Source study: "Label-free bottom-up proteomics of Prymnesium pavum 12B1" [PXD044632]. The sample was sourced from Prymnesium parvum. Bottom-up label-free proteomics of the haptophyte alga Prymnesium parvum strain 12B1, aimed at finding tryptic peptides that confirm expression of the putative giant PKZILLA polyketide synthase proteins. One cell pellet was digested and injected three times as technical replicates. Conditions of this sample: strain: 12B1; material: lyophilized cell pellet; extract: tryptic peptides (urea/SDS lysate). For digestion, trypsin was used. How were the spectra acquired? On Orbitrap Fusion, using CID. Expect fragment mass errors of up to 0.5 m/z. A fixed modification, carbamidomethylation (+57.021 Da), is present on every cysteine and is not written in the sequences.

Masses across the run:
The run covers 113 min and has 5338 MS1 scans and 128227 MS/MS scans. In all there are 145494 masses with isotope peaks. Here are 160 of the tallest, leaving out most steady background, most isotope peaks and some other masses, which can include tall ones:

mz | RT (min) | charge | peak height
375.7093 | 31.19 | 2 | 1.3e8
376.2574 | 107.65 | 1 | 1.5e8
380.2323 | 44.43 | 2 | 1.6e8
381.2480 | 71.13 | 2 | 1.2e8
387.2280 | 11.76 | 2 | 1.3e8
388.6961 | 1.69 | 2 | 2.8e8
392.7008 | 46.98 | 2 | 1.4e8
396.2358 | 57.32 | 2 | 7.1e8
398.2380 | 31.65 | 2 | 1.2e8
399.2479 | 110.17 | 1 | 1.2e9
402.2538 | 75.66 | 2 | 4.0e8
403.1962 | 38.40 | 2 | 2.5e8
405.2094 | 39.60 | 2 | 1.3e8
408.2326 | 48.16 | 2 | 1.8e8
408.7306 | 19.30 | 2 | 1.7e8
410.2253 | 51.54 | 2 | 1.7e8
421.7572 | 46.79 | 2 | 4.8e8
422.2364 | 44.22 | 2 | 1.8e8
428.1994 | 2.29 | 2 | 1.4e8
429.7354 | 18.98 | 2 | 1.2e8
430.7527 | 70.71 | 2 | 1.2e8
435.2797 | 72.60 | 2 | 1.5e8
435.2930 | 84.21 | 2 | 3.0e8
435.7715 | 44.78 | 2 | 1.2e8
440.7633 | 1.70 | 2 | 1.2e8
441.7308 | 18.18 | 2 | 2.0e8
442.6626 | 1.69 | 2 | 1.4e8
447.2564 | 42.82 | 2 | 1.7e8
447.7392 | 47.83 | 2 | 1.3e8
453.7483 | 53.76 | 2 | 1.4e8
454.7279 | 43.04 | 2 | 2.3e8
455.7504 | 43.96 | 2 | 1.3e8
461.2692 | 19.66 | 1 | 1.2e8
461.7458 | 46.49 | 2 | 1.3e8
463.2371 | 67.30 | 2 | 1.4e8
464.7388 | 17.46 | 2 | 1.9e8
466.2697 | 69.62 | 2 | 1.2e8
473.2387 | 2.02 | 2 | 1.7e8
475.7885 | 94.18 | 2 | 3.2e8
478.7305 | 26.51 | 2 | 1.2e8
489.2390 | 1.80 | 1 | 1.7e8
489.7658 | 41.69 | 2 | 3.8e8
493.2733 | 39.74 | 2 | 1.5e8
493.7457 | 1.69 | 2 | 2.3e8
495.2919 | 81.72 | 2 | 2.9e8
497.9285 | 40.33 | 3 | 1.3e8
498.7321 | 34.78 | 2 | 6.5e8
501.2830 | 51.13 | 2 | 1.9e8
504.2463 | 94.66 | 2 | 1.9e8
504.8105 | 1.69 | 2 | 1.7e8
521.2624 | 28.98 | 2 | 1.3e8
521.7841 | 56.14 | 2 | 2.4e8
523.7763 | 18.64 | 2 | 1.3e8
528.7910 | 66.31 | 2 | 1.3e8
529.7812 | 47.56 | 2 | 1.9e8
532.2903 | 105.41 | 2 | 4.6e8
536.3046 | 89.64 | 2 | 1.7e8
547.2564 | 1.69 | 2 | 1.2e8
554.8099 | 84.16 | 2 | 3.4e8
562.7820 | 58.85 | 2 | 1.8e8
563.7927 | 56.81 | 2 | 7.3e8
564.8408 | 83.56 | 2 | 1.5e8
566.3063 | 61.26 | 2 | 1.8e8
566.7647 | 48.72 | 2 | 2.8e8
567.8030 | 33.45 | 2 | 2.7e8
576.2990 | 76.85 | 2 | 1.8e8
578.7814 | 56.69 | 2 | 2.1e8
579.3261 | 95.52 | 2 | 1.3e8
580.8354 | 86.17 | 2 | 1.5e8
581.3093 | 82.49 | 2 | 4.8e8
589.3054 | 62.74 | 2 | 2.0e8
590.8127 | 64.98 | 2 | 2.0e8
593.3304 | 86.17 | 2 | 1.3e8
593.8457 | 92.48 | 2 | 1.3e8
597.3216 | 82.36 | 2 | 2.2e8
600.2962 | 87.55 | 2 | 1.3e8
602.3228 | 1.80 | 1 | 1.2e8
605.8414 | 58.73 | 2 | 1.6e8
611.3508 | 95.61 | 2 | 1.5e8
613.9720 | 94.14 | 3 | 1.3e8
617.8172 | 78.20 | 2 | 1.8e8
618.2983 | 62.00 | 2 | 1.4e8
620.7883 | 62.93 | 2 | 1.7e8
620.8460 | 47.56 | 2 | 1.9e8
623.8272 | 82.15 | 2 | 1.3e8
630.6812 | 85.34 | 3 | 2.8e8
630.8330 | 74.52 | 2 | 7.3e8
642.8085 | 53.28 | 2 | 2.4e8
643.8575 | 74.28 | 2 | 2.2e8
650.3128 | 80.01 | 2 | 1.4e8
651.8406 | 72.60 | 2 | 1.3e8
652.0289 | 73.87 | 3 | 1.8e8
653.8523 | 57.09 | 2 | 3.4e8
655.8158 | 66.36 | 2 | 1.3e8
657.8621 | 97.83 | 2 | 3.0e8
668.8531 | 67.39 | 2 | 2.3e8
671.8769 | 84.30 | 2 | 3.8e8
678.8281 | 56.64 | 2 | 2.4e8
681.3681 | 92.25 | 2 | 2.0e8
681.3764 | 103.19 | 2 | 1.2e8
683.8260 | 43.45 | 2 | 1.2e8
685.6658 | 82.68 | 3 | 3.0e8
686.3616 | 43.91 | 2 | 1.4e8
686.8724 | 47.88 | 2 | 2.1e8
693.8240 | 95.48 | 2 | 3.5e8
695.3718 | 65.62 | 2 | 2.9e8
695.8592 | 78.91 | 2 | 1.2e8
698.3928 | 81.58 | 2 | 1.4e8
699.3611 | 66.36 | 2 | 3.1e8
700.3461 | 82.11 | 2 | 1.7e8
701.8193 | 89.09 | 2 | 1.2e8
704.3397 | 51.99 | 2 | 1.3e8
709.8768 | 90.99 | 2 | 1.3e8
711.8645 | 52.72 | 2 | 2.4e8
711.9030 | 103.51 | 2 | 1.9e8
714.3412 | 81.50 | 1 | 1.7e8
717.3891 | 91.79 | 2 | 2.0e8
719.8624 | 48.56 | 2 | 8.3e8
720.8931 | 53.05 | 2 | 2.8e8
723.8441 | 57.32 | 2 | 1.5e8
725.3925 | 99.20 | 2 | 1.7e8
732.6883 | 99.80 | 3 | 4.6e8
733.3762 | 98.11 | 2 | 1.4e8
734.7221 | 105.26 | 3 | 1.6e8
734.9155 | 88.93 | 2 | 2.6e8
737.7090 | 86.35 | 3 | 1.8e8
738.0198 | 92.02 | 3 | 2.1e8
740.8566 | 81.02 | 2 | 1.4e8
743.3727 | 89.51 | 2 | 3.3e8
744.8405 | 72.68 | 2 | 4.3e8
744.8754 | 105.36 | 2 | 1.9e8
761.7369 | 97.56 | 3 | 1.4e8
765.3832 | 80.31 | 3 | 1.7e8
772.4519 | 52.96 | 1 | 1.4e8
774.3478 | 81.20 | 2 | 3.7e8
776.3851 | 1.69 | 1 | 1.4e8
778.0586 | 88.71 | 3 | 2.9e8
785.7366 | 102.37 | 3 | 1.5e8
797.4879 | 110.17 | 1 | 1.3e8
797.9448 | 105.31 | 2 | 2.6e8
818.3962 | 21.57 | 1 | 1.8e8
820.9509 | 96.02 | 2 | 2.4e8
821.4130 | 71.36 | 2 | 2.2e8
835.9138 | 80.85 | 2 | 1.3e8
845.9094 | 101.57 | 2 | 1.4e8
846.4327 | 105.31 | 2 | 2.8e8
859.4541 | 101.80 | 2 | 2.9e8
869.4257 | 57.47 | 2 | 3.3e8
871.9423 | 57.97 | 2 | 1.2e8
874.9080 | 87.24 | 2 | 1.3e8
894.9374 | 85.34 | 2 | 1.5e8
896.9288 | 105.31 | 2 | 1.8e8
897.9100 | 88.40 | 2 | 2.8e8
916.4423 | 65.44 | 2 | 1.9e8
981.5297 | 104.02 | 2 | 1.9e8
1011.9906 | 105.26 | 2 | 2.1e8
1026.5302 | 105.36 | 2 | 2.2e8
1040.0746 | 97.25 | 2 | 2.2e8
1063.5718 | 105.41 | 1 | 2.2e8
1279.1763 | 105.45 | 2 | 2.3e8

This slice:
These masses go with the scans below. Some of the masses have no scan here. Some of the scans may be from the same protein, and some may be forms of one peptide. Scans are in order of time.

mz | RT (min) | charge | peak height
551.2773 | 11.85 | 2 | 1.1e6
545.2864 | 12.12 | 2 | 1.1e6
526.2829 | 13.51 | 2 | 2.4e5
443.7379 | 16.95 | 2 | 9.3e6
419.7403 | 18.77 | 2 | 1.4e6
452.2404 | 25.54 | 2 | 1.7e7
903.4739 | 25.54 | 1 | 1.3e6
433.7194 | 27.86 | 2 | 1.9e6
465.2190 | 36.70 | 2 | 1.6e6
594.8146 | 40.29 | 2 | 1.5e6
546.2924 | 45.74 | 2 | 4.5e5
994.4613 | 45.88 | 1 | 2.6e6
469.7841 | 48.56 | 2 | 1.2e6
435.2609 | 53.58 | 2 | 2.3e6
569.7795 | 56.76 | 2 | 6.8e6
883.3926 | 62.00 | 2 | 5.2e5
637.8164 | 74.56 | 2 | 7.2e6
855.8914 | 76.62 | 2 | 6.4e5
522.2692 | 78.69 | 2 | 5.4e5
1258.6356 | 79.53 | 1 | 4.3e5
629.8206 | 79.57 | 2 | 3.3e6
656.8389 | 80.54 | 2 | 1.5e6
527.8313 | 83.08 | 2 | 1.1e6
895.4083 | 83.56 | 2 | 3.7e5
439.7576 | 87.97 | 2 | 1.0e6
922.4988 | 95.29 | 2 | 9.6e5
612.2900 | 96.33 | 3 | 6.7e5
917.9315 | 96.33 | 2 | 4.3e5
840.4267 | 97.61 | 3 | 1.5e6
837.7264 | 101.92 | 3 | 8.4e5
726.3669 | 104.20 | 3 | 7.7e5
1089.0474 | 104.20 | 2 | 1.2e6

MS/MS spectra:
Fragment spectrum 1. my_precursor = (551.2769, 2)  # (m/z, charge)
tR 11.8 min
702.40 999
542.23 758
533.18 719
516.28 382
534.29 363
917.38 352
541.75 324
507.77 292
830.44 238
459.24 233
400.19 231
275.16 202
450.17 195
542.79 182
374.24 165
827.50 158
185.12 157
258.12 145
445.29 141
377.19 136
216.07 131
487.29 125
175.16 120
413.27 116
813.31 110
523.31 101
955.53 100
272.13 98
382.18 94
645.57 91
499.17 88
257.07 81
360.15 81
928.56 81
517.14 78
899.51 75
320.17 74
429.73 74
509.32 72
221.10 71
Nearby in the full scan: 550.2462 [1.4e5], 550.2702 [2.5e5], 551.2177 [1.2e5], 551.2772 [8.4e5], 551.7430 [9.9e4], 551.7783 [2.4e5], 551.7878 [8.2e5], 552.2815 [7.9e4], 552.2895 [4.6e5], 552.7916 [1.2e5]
Peak labels:
* 185.12 = b2
* 257.07 = y2-H2O
* 258.12 = y2-NH3
* 272.13 = b3
* 275.16 = y2
* 374.24 = y3
* 382.18 = b4-H2O
* 400.19 = b4
* 445.29 = y4
* 459.24 = y9^2+
* 507.77 = y10^2+
* 516.28 = y5
* 517.14 = y5 isotope
* 542.23 = parent-H2O^2+
* 702.40 = y7
* 827.50 = b9
* 830.44 = y8
* 899.51 = y9-H2O
* 917.38 = y9
* 955.53 = b10
Plausible peptides:
* SPSQGEAAVQK | very strong
From: Protochlorophyllide reductase (AB1Y20_003779, A0AB34J667)

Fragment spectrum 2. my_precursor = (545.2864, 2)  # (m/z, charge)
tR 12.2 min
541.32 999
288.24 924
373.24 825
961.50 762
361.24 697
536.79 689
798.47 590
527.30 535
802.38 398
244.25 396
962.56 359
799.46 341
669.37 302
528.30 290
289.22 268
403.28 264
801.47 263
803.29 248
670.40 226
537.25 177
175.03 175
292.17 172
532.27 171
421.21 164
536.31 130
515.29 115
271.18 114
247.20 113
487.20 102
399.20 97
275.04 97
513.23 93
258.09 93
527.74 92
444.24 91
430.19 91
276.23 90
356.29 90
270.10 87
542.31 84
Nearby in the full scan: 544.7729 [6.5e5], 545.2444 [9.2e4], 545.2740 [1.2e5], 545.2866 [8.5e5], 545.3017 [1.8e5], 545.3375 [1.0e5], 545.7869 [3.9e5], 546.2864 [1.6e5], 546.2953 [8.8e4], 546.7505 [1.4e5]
Peak labels:
* 175.03 = y1
* 258.09 = y2-H2O
* 271.18 = y5^2+
* 292.17 = b2
* 356.29 = y3-NH3
* 373.24 = y3
* 403.28 = b3-H2O
* 421.21 = b3
* 444.24 = y4
* 532.27 = b4-NH3
* 536.31 = parent-H2O^2+
* 541.32 = y5
* 542.31 = y5 isotope
* 669.37 = y6
* 798.47 = y7
* 799.46 = y7 isotope
* 961.50 = y8
* 962.56 = y8 isotope
Plausible peptides:
* KYEQPAPTR | very strong
From: AAA+ ATPase domain-containing protein (AB1Y20_010176, A0AB34K6P1)

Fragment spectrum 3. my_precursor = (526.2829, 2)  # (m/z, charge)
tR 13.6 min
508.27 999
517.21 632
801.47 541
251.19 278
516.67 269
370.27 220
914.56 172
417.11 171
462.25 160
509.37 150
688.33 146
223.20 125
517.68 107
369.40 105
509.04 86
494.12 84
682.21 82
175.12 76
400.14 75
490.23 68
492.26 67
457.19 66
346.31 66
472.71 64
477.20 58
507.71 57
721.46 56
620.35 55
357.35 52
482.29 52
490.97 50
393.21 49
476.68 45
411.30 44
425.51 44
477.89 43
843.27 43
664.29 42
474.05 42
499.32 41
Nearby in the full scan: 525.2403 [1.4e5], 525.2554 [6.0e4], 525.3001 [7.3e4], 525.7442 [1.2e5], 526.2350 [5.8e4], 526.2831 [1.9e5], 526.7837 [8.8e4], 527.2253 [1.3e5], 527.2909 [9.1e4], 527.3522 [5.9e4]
Peak labels:
* 175.12 = y1
* 223.20 = a2
* 251.19 = b2
* 346.31 = b3-H2O
* 492.26 = b4
* 517.21 = parent-H2O^2+
* 688.33 = y5
* 721.46 = a6
* 801.47 = y6
* 914.56 = y7
Plausible peptides:
* HLLQEQQR | very strong
From: Uncharacterized protein (AB1Y20_019586, A0AB34JVB9)

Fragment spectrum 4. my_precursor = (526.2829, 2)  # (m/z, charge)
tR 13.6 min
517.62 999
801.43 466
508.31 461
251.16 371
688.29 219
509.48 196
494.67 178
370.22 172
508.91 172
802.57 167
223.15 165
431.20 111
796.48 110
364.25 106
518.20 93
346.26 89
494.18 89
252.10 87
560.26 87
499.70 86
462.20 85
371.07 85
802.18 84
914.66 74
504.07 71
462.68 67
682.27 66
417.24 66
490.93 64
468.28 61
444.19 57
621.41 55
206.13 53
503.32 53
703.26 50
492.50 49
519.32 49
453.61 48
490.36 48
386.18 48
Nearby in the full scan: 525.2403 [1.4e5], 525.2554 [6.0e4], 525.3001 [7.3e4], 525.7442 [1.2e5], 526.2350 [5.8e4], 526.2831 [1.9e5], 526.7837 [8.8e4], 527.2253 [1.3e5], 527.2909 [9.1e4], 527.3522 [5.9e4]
Same precursor as scan 3 and at about the same time. The peaks in common include scan 3's b2, y5, y6 and y7.
Peak labels:
* 223.15 = a2
* 251.16 = b2
* 346.26 = b3-H2O
* 364.25 = b3
* 431.20 = y3
* 517.62 = parent-H2O^2+
* 560.26 = y4
* 621.41 = b5
* 688.29 = y5
* 801.43 = y6
* 914.66 = y7
Plausible peptides:
* HLLQEQQR | very strong
From: Uncharacterized protein (AB1Y20_019586, A0AB34JVB9)

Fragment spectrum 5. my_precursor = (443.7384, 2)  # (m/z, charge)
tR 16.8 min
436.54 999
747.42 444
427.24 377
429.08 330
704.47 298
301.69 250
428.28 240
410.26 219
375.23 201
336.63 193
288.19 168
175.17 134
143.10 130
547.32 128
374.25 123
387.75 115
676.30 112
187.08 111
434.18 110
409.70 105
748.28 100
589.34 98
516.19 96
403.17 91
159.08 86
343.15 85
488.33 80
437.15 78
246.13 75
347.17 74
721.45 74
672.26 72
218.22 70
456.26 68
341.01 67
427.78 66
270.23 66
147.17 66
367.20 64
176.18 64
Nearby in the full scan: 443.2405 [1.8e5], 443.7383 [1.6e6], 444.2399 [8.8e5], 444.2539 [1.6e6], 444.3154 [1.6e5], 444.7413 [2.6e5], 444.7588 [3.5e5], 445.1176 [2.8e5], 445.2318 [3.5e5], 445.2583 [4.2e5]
Peak labels: -
Plausible peptides: none found

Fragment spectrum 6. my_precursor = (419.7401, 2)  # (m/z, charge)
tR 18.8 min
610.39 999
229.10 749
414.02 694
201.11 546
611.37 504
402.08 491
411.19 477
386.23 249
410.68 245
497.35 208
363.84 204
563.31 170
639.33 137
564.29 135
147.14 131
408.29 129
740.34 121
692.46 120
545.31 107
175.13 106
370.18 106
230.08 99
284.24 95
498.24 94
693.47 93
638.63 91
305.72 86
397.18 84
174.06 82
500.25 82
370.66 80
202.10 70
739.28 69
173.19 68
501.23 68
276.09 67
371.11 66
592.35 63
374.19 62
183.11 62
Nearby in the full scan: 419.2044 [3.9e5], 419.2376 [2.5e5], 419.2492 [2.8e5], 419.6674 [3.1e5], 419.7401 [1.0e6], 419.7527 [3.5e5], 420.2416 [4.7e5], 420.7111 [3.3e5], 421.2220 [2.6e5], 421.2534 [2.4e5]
Peak labels:
* 147.14 = y1
* 201.11 = a2
* 229.10 = b2
* 284.24 = y2
* 305.72 = y5^2+
* 370.18 = y6^2+
* 411.19 = parent-H2O^2+
* 497.35 = y4
* 498.24 = y4 isotope
* 592.35 = y5-H2O
* 610.39 = y5
* 611.37 = y5 isotope
* 692.46 = b6
Plausible peptides:
* VEINVHK | strong
From: Transmembrane 9 superfamily member (AB1Y20_015891, A0AB34K1I3)

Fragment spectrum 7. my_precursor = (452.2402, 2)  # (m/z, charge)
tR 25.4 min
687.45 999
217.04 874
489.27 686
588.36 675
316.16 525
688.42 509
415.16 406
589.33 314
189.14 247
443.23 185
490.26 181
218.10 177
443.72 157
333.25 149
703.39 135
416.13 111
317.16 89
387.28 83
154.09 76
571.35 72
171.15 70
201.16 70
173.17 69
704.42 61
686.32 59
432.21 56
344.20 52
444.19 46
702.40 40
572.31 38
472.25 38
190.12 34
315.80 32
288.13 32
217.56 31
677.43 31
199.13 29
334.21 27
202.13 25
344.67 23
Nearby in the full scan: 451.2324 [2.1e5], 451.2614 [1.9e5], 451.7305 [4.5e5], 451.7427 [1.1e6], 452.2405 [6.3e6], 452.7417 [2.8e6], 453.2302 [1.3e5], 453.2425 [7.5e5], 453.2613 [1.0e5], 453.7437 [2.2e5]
Peak labels:
* 173.17 = a2
* 217.04 = y4^2+
* 218.10 = y2
* 317.16 = y3
* 387.28 = a4
* 415.16 = b4
* 416.13 = b4 isotope
* 432.21 = y4
* 443.23 = parent-H2O^2+
* 489.27 = y5
* 490.26 = y5 isotope
* 703.39 = y7
* 704.42 = y7 isotope
Plausible peptides:
* [Acetyl]-GTLTGDVAK | very strong
From: Uncharacterized protein (AB1Y20_018870, A0AB34JQR5)

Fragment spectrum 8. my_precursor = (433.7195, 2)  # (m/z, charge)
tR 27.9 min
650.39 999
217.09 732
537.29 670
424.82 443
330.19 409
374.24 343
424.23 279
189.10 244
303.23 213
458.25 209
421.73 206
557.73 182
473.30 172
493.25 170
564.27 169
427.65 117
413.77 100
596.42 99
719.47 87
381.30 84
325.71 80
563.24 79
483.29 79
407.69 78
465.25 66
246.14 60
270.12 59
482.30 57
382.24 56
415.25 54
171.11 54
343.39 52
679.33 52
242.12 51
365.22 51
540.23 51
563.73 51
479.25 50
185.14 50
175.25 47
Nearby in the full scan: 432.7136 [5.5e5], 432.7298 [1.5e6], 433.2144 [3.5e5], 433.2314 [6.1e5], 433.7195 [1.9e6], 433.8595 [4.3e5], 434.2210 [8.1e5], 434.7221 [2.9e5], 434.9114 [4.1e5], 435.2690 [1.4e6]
Peak labels:
* 175.25 = y1
* 189.10 = a2
* 217.09 = b2
* 246.14 = y2
* 303.23 = y3
* 325.71 = y6^2+
* 330.19 = b3
* 374.24 = y4
* 381.30 = y7-H2O^2+
* 424.82 = parent-H2O^2+
* 465.25 = a4
* 493.25 = b4
* 537.29 = y5
* 564.27 = b5
* 650.39 = y6
Plausible peptides:
* SELYAGAR | very strong
From: Transmembrane 9 superfamily member (AB1Y20_015891, A0AB34K1I3)

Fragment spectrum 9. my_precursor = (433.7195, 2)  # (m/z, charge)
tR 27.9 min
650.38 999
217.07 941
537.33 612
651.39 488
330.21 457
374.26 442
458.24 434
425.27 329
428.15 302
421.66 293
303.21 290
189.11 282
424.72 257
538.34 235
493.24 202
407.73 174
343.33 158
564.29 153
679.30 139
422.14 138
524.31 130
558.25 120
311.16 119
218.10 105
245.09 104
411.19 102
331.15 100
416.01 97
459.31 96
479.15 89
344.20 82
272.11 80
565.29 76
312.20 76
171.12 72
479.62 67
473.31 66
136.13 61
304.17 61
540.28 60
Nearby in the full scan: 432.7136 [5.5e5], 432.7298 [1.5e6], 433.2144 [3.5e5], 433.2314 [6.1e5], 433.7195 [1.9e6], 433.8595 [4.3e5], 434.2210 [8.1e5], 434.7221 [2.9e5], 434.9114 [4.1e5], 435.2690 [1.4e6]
The same precursor as scan 8 and at about the same time. The peaks in common include scan 8's b2, b3, b4, b5, y3, y4, y5 and y6.
Peak labels:
* 136.13 = immonium Y
* 189.11 = a2
* 217.07 = b2
* 303.21 = y3
* 330.21 = b3
* 374.26 = y4
* 424.72 = parent-H2O^2+
* 493.24 = b4
* 537.33 = y5
* 538.34 = y5 isotope
* 564.29 = b5
* 565.29 = b5 isotope
* 650.38 = y6
* 651.39 = y6 isotope
Plausible peptides:
* SELYAGAR | very strong
From: Transmembrane 9 superfamily member (AB1Y20_015891, A0AB34K1I3)

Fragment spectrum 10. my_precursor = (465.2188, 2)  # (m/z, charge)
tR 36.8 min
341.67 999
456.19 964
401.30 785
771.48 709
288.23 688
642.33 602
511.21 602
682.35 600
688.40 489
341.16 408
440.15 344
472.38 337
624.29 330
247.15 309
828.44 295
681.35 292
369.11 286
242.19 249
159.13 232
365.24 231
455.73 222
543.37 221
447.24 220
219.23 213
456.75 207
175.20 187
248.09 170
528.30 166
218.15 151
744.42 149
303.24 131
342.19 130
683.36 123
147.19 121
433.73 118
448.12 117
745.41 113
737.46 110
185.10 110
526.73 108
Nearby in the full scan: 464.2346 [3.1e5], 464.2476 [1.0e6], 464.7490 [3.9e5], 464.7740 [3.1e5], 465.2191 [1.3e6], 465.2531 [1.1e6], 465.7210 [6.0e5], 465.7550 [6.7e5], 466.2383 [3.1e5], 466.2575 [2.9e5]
Peak labels:
* 147.19 = y1
* 159.13 = b2
* 218.15 = y2
* 288.23 = b3
* 365.24 = y3
* 456.19 = parent-H2O^2+
* 528.30 = y4
* 642.33 = y5
* 771.48 = y6
* 828.44 = y7
Plausible peptides:
* TGENYFAK | very strong
From: Uncharacterized protein (AB1Y20_015152, A0AB34JX04)

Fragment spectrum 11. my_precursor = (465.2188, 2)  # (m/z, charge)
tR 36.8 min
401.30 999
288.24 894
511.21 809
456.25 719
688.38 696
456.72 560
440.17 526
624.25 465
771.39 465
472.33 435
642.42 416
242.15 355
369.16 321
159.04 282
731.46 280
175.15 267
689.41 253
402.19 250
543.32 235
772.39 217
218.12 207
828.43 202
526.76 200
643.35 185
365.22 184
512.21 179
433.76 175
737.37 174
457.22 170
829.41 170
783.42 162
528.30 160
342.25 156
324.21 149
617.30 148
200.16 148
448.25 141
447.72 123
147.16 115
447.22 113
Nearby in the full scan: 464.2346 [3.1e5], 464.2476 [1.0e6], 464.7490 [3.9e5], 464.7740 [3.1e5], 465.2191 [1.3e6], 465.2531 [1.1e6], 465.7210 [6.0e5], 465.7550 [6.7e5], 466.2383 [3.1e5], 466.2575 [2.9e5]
Same precursor as scan 10 and at about the same time. Shared peaks include that scan's b3, y1, y2, y3, y4, y5, y6 and y7.
Peak labels:
* 147.16 = y1
* 159.04 = b2
* 200.16 = y2-H2O
* 218.12 = y2
* 288.24 = b3
* 365.22 = y3
* 456.25 = parent-H2O^2+
* 528.30 = y4
* 642.42 = y5
* 643.35 = y5 isotope
* 771.39 = y6
* 772.39 = y6 isotope
* 783.42 = b7
* 828.43 = y7
Plausible peptides:
* TGENYFAK | very strong
From: Uncharacterized protein (AB1Y20_015152, A0AB34JX04)

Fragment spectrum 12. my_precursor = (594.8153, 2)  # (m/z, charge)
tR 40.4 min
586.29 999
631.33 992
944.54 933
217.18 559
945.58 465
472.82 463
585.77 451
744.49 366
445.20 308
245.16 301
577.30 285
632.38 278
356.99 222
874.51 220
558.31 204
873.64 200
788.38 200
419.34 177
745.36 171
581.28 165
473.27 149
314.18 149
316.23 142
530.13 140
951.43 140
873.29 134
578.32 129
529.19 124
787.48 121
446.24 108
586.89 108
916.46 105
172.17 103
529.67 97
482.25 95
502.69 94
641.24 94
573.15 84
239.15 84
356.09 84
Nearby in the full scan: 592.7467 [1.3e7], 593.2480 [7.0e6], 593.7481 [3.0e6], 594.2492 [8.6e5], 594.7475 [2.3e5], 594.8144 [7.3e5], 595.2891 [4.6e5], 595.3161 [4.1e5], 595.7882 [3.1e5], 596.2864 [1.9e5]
Peak labels:
* 217.18 = a2
* 245.16 = b2
* 316.23 = b3
* 419.34 = y4
* 445.20 = b4
* 446.24 = b4 isotope
* 472.82 = y9^2+
* 558.31 = b5
* 585.77 = parent-H2O^2+
* 631.33 = y6
* 632.38 = y6 isotope
* 744.49 = y7
* 745.36 = y7 isotope
* 873.64 = y8
* 944.54 = y9
* 945.58 = y9 isotope
Plausible peptides:
* MIAELPDGSKK | very strong
From: Transmembrane 9 superfamily member (AB1Y20_015891, A0AB34K1I3)

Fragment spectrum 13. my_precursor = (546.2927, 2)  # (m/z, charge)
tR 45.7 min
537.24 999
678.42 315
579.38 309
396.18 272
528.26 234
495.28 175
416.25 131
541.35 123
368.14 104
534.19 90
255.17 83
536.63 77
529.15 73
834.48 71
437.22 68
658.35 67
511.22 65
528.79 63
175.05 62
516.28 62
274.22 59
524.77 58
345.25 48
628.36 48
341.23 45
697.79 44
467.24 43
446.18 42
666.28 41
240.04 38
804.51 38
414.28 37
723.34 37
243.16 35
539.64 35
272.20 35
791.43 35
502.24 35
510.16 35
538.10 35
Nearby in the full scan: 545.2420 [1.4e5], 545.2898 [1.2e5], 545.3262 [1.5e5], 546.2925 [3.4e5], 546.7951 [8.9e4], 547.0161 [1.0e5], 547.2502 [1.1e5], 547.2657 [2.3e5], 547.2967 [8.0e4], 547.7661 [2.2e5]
Peak labels:
* 175.05 = y1
* 240.04 = b2-H2O
* 274.22 = y2
* 345.25 = y3
* 396.18 = b4-H2O
* 414.28 = b4
* 416.25 = y4
* 495.28 = b5-H2O
* 537.24 = parent-H2O^2+
* 579.38 = y5
* 658.35 = b6-H2O
* 678.42 = y6
* 834.48 = y8
Plausible peptides:
* EQGVVYAAVR | very strong
From: PLOD1-3-like GT domain-containing protein (AB1Y20_019258, A0AB34JQV4)

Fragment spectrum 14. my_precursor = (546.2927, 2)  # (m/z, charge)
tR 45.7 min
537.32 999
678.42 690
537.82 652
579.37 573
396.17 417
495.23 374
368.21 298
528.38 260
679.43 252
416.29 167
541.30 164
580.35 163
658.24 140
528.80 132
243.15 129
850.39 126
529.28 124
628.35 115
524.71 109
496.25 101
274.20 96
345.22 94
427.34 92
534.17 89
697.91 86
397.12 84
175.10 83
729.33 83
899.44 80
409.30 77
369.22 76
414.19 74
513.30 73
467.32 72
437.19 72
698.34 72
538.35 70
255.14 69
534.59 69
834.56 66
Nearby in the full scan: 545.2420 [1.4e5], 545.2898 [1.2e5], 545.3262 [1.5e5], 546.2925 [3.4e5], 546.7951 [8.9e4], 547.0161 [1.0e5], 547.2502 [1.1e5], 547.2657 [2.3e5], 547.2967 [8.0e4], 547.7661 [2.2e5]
Same precursor as scan 13 and at about the same time. Shared peaks include scan 13's b4, y1, y2, y3, y4, y5, y6 and y8.
Peak labels:
* 175.10 = y1
* 274.20 = y2
* 345.22 = y3
* 396.17 = b4-H2O
* 414.19 = b4
* 416.29 = y4
* 495.23 = b5-H2O
* 513.30 = b5
* 537.32 = parent-H2O^2+
* 579.37 = y5
* 580.35 = y5 isotope
* 678.42 = y6
* 679.43 = y6 isotope
* 729.33 = b7-H2O
* 834.56 = y8
* 899.44 = b9-H2O
Plausible peptides:
* EQGVVYAAVR | very strong
From: PLOD1-3-like GT domain-containing protein (AB1Y20_019258, A0AB34JQV4)

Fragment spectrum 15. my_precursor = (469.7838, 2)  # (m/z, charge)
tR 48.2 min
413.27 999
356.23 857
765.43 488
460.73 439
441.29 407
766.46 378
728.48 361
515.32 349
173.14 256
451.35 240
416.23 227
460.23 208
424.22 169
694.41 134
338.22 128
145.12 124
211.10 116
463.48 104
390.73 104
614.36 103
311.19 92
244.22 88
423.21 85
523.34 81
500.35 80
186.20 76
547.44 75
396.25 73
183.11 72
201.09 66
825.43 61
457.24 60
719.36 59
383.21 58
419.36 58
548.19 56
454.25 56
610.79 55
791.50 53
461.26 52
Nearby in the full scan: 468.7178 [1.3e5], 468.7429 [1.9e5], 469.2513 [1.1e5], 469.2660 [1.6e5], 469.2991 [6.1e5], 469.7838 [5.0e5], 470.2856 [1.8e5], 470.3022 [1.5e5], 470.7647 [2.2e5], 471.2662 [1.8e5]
Peak labels:
* 183.11 = a2
* 211.10 = b2
* 396.25 = a4
* 413.27 = y8^2+
* 416.23 = y4
* 424.22 = b4
* 460.73 = parent-H2O^2+
* 515.32 = y5
* 523.34 = b5
* 614.36 = y6
* 728.48 = y7
* 825.43 = y8
Plausible peptides:
* LPNVVPATK | very strong
From: AAA+ ATPase domain-containing protein (AB1Y20_010176, A0AB34K6P1)

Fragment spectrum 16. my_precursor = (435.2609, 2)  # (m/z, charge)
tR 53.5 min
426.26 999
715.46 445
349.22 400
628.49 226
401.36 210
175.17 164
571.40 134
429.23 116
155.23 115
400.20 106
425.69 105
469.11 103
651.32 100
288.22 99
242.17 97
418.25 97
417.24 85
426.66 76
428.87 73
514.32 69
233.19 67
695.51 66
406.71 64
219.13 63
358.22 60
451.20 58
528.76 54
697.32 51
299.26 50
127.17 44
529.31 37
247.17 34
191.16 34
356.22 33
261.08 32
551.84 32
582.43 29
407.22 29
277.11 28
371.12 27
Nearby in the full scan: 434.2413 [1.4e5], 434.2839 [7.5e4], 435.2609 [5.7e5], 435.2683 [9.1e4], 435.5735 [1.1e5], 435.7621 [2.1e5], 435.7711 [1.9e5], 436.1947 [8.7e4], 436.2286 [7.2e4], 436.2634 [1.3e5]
Peak labels:
* 127.17 = a2
* 155.23 = b2
* 175.17 = y1
* 242.17 = b3
* 288.22 = y2
* 299.26 = b4
* 349.22 = y7-H2O^2+
* 356.22 = b5
* 401.36 = y3
* 426.26 = parent-H2O^2+
* 451.20 = b6-H2O
* 514.32 = y4
* 571.40 = y5
* 582.43 = b7
* 628.49 = y6
* 695.51 = b8
* 715.46 = y7
Plausible peptides:
* GPSGGLLLR | very strong
From: UTP--glucose-1-phosphate uridylyltransferase (AB1Y20_019227, A0AB34JU16)

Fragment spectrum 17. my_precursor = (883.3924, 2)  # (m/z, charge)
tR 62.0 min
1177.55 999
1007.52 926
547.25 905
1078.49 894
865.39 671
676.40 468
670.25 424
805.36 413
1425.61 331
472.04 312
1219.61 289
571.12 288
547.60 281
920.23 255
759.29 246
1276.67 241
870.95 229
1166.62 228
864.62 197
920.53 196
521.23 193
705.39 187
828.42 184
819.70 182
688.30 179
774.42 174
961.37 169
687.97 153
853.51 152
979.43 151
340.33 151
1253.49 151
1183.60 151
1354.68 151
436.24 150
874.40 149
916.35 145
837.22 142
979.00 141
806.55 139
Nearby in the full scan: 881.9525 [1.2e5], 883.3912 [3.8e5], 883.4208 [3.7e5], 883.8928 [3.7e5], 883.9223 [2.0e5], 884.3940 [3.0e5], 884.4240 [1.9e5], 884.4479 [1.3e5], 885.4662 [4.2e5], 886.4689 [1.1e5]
Peak labels:
* 472.04 = b5-H2O
* 547.25 = y4
* 571.12 = b6-H2O
* 670.25 = b7-H2O
* 676.40 = y5
* 688.30 = b7
* 759.29 = b8
* 805.36 = y6
* 806.55 = y6 isotope
* 828.42 = b9-H2O
* 874.40 = parent-H2O^2+
* 920.23 = y7
* 961.37 = b10
* 1007.52 = y8
* 1078.49 = y9
* 1177.55 = y10
* 1219.61 = b12
* 1276.67 = y11
Plausible peptides:
* EGSSEVVASDEEPFQR | very strong
From: acetyl-CoA C-acetyltransferase (AB1Y20_003737, A0AB34J7T2)

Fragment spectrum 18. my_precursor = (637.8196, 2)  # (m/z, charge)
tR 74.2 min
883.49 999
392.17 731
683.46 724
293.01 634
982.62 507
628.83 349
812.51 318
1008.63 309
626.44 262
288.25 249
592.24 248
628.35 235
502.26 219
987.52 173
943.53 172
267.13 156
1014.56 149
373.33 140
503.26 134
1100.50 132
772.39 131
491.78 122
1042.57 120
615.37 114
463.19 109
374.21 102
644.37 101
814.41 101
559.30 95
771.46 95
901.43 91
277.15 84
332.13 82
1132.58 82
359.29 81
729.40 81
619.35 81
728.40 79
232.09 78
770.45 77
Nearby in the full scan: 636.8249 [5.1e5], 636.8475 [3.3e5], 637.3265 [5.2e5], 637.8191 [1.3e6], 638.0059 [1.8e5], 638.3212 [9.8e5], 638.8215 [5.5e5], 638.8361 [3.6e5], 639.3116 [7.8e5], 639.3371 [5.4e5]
Peak labels:
* 288.25 = y2
* 332.13 = b3
* 359.29 = y3
* 626.44 = y6-H2O
* 628.83 = parent-H2O^2+
* 644.37 = y6
* 728.40 = b7-H2O
* 814.41 = y8
* 943.53 = y9
* 987.52 = b10
* 1014.56 = y10
* 1100.50 = b11
Plausible peptides:
* MEAEGLDAVAIR | very strong
From: UTP--glucose-1-phosphate uridylyltransferase (AB1Y20_019227, A0AB34JU16)

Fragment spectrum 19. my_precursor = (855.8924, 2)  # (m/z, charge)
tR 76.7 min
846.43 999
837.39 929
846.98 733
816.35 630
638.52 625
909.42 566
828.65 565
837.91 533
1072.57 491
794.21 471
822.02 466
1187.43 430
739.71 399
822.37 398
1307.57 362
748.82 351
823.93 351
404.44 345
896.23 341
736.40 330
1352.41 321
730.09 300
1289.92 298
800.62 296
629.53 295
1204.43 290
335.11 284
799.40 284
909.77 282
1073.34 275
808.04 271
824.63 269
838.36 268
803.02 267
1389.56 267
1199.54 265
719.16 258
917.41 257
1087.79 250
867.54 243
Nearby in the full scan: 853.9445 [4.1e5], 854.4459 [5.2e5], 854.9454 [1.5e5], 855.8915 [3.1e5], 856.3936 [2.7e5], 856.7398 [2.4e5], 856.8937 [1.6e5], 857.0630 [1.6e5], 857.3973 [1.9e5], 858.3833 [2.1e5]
Peak labels:
* 404.44 = y4
* 638.52 = y6
* 794.21 = y8
* 846.98 = parent-H2O^2+
* 909.42 = y9
* 917.41 = b8
* 1072.57 = y10
* 1187.43 = y11
* 1307.57 = b12
* 1389.56 = y13
Plausible peptides:
* YSATTDYDGVAYGLSK | strong
From: Protochlorophyllide reductase (AB1Y20_003779, A0AB34J667)

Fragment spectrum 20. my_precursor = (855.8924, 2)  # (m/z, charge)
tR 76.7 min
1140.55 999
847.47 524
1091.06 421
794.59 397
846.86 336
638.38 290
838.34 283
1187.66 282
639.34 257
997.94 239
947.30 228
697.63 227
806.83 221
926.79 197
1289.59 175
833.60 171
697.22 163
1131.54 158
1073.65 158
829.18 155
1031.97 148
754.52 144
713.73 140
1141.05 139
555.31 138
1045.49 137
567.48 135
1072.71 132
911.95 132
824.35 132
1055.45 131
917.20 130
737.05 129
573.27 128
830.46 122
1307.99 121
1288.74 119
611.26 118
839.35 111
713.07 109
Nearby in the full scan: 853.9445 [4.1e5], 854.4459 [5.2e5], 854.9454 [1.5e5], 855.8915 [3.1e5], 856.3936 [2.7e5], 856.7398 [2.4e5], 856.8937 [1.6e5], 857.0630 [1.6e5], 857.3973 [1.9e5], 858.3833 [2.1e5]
The same precursor as scan 19 and at about the same time. Shared peaks include that scan's y6, y8, y10 and y11.
Peak labels:
* 567.48 = y5
* 611.26 = a6
* 638.38 = y6
* 639.34 = b6
* 794.59 = y8
* 846.86 = parent-H2O^2+
* 1045.49 = a10
* 1072.71 = y10
* 1073.65 = b10
* 1187.66 = y11
* 1288.74 = y12
* 1289.59 = b12-H2O
Plausible peptides:
* YSATTDYDGVAYGLSK | very strong
From: Protochlorophyllide reductase (AB1Y20_003779, A0AB34J667)

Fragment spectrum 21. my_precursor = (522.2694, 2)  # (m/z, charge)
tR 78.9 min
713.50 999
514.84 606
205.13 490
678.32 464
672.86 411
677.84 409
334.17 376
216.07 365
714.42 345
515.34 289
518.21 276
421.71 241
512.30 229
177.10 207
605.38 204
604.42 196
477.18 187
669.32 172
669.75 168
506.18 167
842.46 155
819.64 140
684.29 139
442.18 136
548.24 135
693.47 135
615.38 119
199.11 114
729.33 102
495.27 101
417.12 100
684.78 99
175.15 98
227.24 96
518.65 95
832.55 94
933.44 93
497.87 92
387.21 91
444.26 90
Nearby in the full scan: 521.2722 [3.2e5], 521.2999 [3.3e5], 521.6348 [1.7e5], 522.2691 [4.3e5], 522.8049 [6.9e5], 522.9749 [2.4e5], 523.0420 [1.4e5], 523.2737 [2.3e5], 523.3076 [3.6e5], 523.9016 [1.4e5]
Peak labels: -
Plausible peptides: no confident match

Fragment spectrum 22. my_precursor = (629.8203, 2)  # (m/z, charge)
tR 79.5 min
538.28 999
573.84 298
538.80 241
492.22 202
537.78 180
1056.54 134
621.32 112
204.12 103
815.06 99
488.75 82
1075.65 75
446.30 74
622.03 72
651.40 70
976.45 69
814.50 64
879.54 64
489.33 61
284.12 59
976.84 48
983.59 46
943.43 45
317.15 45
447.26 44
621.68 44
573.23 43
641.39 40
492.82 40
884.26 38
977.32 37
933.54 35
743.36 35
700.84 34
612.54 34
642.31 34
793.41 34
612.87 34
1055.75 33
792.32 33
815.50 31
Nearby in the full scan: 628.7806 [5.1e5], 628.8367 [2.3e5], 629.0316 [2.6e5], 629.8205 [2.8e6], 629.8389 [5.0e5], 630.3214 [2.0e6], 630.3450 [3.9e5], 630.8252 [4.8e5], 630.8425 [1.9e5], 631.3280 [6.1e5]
Peak labels:
* 204.12 = y2
* 317.15 = y3
* 446.30 = y4
* 489.33 = y9^2+
* 537.78 = y10^2+
* 792.32 = y7
* 1056.54 = y10-H2O
Plausible peptides:
* [Acetyl]-AAPNAQFAEIGK | very strong
From: Nuclear transport factor 2 (AB1Y20_000913, A0AB34K9D5)

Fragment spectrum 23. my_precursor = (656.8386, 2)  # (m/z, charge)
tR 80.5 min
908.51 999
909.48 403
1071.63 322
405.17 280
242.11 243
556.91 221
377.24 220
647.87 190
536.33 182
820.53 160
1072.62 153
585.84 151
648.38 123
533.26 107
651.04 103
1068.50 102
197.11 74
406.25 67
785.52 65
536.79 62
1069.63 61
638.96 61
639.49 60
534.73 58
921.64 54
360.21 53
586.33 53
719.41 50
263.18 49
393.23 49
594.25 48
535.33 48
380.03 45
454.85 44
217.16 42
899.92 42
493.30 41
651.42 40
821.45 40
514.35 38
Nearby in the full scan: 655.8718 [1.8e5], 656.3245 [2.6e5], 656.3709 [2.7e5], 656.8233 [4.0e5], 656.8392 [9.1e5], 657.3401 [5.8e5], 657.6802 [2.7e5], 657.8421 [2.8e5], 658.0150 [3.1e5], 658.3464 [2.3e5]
Peak labels:
* 217.16 = y2-NH3
* 242.11 = b3
* 377.24 = a4
* 405.17 = b4
* 454.85 = y8^2+
* 535.33 = y5
* 536.33 = y9^2+
* 585.84 = y10^2+
* 647.87 = parent-H2O^2+
* 908.51 = y8
* 909.48 = y8 isotope
* 1071.63 = y9
* 1072.62 = y9 isotope
Plausible peptides:
* AAVYPFETSLSK | strong
From: J domain-containing protein (AB1Y20_005650, A0AB34J7S9)

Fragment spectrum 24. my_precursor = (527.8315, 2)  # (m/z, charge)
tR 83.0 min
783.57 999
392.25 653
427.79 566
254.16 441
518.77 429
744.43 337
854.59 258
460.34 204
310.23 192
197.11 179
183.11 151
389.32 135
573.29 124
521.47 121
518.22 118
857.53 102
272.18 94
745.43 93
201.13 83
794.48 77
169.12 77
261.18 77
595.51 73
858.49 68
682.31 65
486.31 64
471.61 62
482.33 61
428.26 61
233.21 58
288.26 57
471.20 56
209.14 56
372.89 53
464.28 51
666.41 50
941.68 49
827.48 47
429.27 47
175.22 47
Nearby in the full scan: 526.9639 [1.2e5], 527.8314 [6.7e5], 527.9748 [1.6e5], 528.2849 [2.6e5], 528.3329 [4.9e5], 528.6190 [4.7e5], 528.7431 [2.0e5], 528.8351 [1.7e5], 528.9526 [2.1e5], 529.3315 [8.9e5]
Peak labels:
* 175.22 = y1
* 183.11 = b2-H2O
* 201.13 = b2
* 254.16 = b3-H2O
* 272.18 = b3
* 288.26 = y2
* 389.32 = y3
* 392.25 = y7^2+
* 427.79 = y8^2+
* 460.34 = y4
* 464.28 = b5-H2O
* 482.33 = b5
* 518.77 = parent-H2O^2+
* 573.29 = y5
* 595.51 = b6
* 666.41 = b7
* 783.57 = y7
* 854.59 = y8
* 941.68 = y9
Plausible peptides:
* LSAPILATIR | very strong
From: acetyl-CoA C-acetyltransferase (AB1Y20_003737, A0AB34J7T2)

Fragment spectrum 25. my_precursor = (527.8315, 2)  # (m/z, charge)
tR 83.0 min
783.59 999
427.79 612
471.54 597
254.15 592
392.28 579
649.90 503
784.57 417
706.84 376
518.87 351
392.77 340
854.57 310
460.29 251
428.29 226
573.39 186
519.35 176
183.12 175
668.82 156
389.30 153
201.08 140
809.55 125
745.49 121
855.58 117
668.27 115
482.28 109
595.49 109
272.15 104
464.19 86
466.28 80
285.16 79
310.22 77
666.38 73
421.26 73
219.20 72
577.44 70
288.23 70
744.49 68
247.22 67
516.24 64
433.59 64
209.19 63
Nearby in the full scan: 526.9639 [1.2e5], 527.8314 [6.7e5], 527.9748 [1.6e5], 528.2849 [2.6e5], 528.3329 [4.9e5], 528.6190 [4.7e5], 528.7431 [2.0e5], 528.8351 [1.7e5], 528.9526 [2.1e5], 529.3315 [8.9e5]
The same precursor as scan 24 and at about the same time. Recurring here: that scan's y2, y3, y4, y5, y7, y7^2+, y8 and y8^2+.
Peak labels:
* 183.12 = b2-H2O
* 201.08 = b2
* 254.15 = b3-H2O
* 272.15 = b3
* 288.23 = y2
* 389.30 = y3
* 392.28 = y7^2+
* 427.79 = y8^2+
* 460.29 = y4
* 471.54 = y9^2+
* 482.28 = b5
* 518.87 = parent-H2O^2+
* 573.39 = y5
* 577.44 = b6-H2O
* 595.49 = b6
* 666.38 = b7
* 783.59 = y7
* 784.57 = y7 isotope
* 854.57 = y8
* 855.58 = y8 isotope
Plausible peptides:
* LSAPILATIR | very strong
From: acetyl-CoA C-acetyltransferase (AB1Y20_003737, A0AB34J7T2)

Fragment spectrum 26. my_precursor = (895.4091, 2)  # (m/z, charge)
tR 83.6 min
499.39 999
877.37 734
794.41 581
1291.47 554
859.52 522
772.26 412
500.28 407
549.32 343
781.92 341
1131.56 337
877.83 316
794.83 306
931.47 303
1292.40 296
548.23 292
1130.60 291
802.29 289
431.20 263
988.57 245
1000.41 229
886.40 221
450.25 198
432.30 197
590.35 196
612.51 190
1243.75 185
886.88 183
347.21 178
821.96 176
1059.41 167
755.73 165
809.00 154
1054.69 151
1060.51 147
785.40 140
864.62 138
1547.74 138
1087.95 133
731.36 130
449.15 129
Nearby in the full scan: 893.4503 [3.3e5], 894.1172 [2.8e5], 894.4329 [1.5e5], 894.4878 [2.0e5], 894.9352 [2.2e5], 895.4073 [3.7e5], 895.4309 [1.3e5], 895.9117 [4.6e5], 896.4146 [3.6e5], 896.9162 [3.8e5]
Peak labels:
* 499.39 = y5
* 500.28 = y5 isotope
* 612.51 = y6
* 731.36 = b7
* 785.40 = y15-H2O^2+ or b8-NH3
* 794.41 = y15^2+
* 802.29 = b8
* 859.52 = y8
* 886.40 = parent-H2O^2+
* 931.47 = b9
* 988.57 = y9
* 1000.41 = b10-H2O
* 1130.60 = y11
* 1243.75 = y12
* 1291.47 = b12
* 1292.40 = b12 isotope
Plausible peptides:
* DSPSCLAAESCLPLGGR | very strong
From: Nicastrin (AB1Y20_017963, A0AB34JPW6)

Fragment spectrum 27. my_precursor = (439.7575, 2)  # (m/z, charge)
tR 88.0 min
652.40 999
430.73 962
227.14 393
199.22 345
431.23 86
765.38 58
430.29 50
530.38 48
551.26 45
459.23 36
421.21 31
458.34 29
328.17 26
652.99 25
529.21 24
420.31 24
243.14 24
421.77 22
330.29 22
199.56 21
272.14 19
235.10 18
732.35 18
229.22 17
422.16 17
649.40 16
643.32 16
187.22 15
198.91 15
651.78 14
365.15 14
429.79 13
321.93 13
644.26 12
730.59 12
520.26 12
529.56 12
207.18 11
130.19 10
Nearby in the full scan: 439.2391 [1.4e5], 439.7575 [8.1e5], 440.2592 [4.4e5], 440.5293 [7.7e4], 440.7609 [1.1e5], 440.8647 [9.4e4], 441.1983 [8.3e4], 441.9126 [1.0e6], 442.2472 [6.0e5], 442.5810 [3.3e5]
Peak labels:
* 199.22 = a2
* 227.14 = b2
* 328.17 = b3
* 365.15 = y3
* 430.73 = parent-H2O^2+
* 551.26 = y4
* 652.40 = y5
* 732.35 = b6
* 765.38 = y6
Plausible peptides:
* LLTWFAK | very strong
From: UTP--glucose-1-phosphate uridylyltransferase (AB1Y20_019227, A0AB34JU16)

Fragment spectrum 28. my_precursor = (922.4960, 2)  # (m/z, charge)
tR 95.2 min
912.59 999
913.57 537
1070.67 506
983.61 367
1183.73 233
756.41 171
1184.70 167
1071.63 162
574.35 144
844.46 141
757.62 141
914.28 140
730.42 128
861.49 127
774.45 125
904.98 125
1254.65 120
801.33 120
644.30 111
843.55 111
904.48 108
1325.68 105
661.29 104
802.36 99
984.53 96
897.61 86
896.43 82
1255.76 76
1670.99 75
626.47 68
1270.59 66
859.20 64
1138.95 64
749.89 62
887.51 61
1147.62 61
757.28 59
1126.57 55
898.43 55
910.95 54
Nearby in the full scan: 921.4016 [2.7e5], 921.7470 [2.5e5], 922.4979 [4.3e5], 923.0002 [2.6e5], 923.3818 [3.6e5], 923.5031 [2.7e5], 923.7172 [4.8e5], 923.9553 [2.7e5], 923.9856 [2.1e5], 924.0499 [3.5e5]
Peak labels:
* 574.35 = y6
* 644.30 = b7-NH3
* 661.29 = b7
* 756.41 = b8-H2O
* 774.45 = b8
* 843.55 = b9-H2O
* 844.46 = b9-NH3
* 861.49 = b9
* 904.48 = a10
* 912.59 = y9
* 983.61 = y10
* 984.53 = y10 isotope
* 1070.67 = y11
* 1071.63 = y11 isotope
* 1183.73 = y12
* 1184.70 = y12 isotope
* 1254.65 = y13
* 1255.76 = y13 isotope
* 1270.59 = b13
* 1325.68 = y14
Plausible peptides:
* FNGSLAALSAPQLGSAAIR | strong
From: acetyl-CoA C-acetyltransferase (AB1Y20_003737, A0AB34J7T2)

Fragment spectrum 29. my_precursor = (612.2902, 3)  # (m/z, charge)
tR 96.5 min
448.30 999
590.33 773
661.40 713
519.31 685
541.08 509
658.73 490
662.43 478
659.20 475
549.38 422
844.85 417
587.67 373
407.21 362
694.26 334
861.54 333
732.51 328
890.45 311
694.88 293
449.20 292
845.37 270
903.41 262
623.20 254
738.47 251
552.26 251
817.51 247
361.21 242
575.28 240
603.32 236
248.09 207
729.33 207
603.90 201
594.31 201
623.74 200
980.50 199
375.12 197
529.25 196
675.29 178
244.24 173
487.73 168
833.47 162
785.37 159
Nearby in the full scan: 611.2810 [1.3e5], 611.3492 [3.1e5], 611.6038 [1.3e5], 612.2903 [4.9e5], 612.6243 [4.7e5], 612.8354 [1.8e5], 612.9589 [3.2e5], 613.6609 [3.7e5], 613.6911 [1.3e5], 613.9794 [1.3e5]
Peak labels:
* 248.09 = y2
* 361.21 = y3
* 375.12 = b4
* 448.30 = y4
* 449.20 = y4 isotope
* 487.73 = b11^2+
* 519.31 = y5
* 552.26 = b12^2+
* 575.28 = b6
* 587.67 = b13^2+
* 590.33 = y6
* 623.20 = b14^2+
* 658.73 = b15^2+
* 661.40 = y7
* 694.26 = b16^2+
* 732.51 = y8
* 785.37 = b18-H2O^2+
* 844.85 = b19^2+
* 861.54 = y9
* 903.41 = b10
Plausible peptides:
* SSAEAEGEAAAEAAAASLTK | very strong
From: J domain-containing protein (AB1Y20_005650, A0AB34J7S9)

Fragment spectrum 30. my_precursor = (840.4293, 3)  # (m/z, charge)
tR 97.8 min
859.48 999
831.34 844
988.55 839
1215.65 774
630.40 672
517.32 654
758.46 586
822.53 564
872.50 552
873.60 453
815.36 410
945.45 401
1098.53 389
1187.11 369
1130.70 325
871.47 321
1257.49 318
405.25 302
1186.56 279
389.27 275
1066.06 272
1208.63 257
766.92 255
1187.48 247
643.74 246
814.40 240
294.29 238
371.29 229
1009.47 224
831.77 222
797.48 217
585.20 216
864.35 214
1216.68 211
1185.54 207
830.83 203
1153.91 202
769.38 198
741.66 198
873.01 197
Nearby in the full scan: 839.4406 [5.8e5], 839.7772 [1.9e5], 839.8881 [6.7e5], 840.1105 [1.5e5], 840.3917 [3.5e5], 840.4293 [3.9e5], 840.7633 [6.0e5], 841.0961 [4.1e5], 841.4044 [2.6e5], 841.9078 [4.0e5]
Peak labels:
* 371.29 = y3-H2O or b7^2+
* 389.27 = y3
* 517.32 = y4
* 630.40 = y5
* 643.74 = b12-H2O^2+
* 758.46 = y6
* 769.38 = y21^3+
* 814.40 = a8
* 831.34 = b16^2+
* 859.48 = y7
* 872.50 = b17-H2O^2+
* 945.45 = b18^2+
* 988.55 = y8
* 1066.06 = b20^2+
* 1130.70 = b21^2+
* 1187.11 = b22^2+
* 1215.65 = y11
* 1216.68 = y11 isotope
Plausible peptides:
* VDKAPTETYADIGGLETQIQEIK | strong
From: AAA+ ATPase domain-containing protein (AB1Y20_010176, A0AB34K6P1)

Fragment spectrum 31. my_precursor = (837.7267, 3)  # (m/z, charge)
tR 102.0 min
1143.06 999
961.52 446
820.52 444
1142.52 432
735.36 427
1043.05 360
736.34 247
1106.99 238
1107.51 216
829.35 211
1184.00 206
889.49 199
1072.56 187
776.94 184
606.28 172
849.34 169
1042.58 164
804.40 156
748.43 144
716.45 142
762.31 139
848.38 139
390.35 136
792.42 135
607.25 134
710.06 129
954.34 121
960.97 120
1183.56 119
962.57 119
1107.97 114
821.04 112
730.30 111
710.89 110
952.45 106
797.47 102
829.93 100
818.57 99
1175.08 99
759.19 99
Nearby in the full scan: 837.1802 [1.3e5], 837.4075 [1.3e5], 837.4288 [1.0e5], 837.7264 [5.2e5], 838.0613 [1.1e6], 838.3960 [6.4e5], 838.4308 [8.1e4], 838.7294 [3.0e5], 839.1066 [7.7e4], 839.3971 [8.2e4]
Peak labels:
* 390.35 = y3
* 606.28 = y5
* 735.36 = y6
* 736.34 = y6 isotope
* 848.38 = y7
* 961.52 = y8
* 962.57 = y8 isotope
* 1072.56 = y9-H2O
* 1106.99 = y18^2+
* 1142.52 = y19^2+
Plausible peptides:
* DLAEYNSIEEKEELLEESGWK | strong
From: Transmembrane 9 superfamily member (AB1Y20_015891, A0AB34K1I3)

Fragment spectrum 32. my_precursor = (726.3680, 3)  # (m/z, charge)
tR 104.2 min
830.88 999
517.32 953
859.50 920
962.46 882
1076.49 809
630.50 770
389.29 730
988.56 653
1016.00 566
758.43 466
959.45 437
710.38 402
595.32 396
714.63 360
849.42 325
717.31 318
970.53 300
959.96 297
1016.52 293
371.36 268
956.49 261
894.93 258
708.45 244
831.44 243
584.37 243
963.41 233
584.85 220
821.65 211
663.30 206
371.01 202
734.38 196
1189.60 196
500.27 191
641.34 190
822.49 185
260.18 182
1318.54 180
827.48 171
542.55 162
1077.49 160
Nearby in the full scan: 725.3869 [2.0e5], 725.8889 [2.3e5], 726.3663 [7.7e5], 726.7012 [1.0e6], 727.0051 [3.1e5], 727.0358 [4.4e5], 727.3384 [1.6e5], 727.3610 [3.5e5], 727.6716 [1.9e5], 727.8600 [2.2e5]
Against scan 30, this peptide measures about 342.18 Da lighter. The peaks in common include that scan's y3, y4, y5, y6, y7 and y8. Moved by the same mass, divided by the ion's charge: that scan's b20^2+ to 894.93 (b17^2+ here), b21^2+ to 959.45 (b18^2+ here), b22^2+ to 1016.00 (b19^2+ here).
Peak labels:
* 260.18 = y2
* 389.29 = y3
* 500.27 = b5
* 517.32 = y4
* 595.32 = b12^2+
* 630.50 = y5
* 663.30 = b6
* 710.38 = b14^2+
* 734.38 = b7
* 758.43 = y6
* 830.88 = b16^2+
* 849.42 = b8
* 859.50 = y7
* 894.93 = b17^2+
* 959.45 = b18^2+
* 962.46 = b9
* 963.41 = b9 isotope
* 970.53 = y8-H2O
* 988.56 = y8
* 1016.00 = b19^2+
* 1076.49 = b11
* 1077.49 = b11 isotope
* 1189.60 = b12
* 1318.54 = b13
Plausible peptides:
* APTETYADIGGLETQIQEIK | very strong
From: AAA+ ATPase domain-containing protein (AB1Y20_010176, A0AB34K6P1)

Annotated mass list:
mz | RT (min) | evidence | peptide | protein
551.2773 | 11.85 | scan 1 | SPSQGEAAVQK | Protochlorophyllide reductase (A0AB34J667)
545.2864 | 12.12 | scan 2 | KYEQPAPTR | AAA+ ATPase domain-containing protein (A0AB34K6P1)
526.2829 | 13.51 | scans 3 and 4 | HLLQEQQR | Uncharacterized protein (A0AB34JVB9)
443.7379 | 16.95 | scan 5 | no label | -
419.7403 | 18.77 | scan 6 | VEINVHK | Transmembrane 9 superfamily member (A0AB34K1I3)
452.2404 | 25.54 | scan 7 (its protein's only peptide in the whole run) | [Acetyl]-GTLTGDVAK | Uncharacterized protein (A0AB34JQR5) (rests on one peptide)
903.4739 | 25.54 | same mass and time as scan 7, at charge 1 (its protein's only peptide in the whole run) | [Acetyl]-GTLTGDVAK | Uncharacterized protein (A0AB34JQR5) (rests on one peptide)
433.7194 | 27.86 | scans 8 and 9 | SELYAGAR | Transmembrane 9 superfamily member (A0AB34K1I3)
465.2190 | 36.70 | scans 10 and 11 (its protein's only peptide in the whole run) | TGENYFAK | Uncharacterized protein (A0AB34JX04) (rests on one peptide)
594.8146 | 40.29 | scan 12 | MIAELPDGSKK | Transmembrane 9 superfamily member (A0AB34K1I3)
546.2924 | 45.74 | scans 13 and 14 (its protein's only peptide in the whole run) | EQGVVYAAVR | PLOD1-3-like GT domain-containing protein (A0AB34JQV4) (rests on one peptide)
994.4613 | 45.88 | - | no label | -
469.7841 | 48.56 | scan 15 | LPNVVPATK | AAA+ ATPase domain-containing protein (A0AB34K6P1)
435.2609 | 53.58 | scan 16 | GPSGGLLLR | UTP--glucose-1-phosphate uridylyltransferase (A0AB34JU16)
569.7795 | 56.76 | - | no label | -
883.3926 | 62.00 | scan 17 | EGSSEVVASDEEPFQR | acetyl-CoA C-acetyltransferase (A0AB34J7T2)
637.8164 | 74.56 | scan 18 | MEAEGLDAVAIR | UTP--glucose-1-phosphate uridylyltransferase (A0AB34JU16)
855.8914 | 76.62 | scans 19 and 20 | YSATTDYDGVAYGLSK | Protochlorophyllide reductase (A0AB34J667)
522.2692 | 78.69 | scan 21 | no label | -
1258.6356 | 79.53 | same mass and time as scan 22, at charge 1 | [Acetyl]-AAPNAQFAEIGK | Nuclear transport factor 2 (A0AB34K9D5)
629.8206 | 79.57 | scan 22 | [Acetyl]-AAPNAQFAEIGK | Nuclear transport factor 2 (A0AB34K9D5)
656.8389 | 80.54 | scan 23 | AAVYPFETSLSK | J domain-containing protein (A0AB34J7S9)
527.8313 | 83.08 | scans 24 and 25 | LSAPILATIR | acetyl-CoA C-acetyltransferase (A0AB34J7T2)
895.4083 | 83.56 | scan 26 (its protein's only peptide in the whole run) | DSPSCLAAESCLPLGGR | Nicastrin (A0AB34JPW6) (rests on one peptide)
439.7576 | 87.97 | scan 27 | LLTWFAK | UTP--glucose-1-phosphate uridylyltransferase (A0AB34JU16)
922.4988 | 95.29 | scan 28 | FNGSLAALSAPQLGSAAIR | acetyl-CoA C-acetyltransferase (A0AB34J7T2)
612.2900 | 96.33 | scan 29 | SSAEAEGEAAAEAAAASLTK | J domain-containing protein (A0AB34J7S9)
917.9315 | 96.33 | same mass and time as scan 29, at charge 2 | SSAEAEGEAAAEAAAASLTK | J domain-containing protein (A0AB34J7S9)
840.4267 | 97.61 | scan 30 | VDKAPTETYADIGGLETQIQEIK | AAA+ ATPase domain-containing protein (A0AB34K6P1)
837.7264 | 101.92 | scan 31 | DLAEYNSIEEKEELLEESGWK | Transmembrane 9 superfamily member (A0AB34K1I3)
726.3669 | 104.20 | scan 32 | APTETYADIGGLETQIQEIK | AAA+ ATPase domain-containing protein (A0AB34K6P1)
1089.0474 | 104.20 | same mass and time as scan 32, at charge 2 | APTETYADIGGLETQIQEIK | AAA+ ATPase domain-containing protein (A0AB34K6P1)

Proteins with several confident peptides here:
- Scans 1, 19 and 20: 2 peptides of Protochlorophyllide reductase (AB1Y20_003779, A0AB34J667). These scans cover residues 58-68 and 192-207 of its 298 residues.
- Scans 2, 15, 30 and 32: 4 peptides of AAA+ ATPase domain-containing protein (AB1Y20_010176, A0AB34K6P1). These scans cover residues 25-33, 50-58 and 177-199 of its 441 residues.
- Scans 6, 8, 9, 12 and 31: 4 peptides of Transmembrane 9 superfamily member (AB1Y20_015891, A0AB34K1I3). These scans cover residues 41-47, 139-149, 189-196 and 302-322 of its 636 residues.
- Scans 16, 18 and 27: 3 peptides of UTP--glucose-1-phosphate uridylyltransferase (AB1Y20_019227, A0AB34JU16). These scans cover residues 69-80, 277-283 and 308-316 of its 519 residues.
- Scans 17, 24, 25 and 28: 3 peptides of acetyl-CoA C-acetyltransferase (AB1Y20_003737, A0AB34J7T2). These scans cover residues 16-34, 208-223 and 267-276 of its 392 residues.
- Scans 23 and 29: 2 peptides of J domain-containing protein (AB1Y20_005650, A0AB34J7S9). These scans cover residues 101-120 and 309-320 of its 330 residues.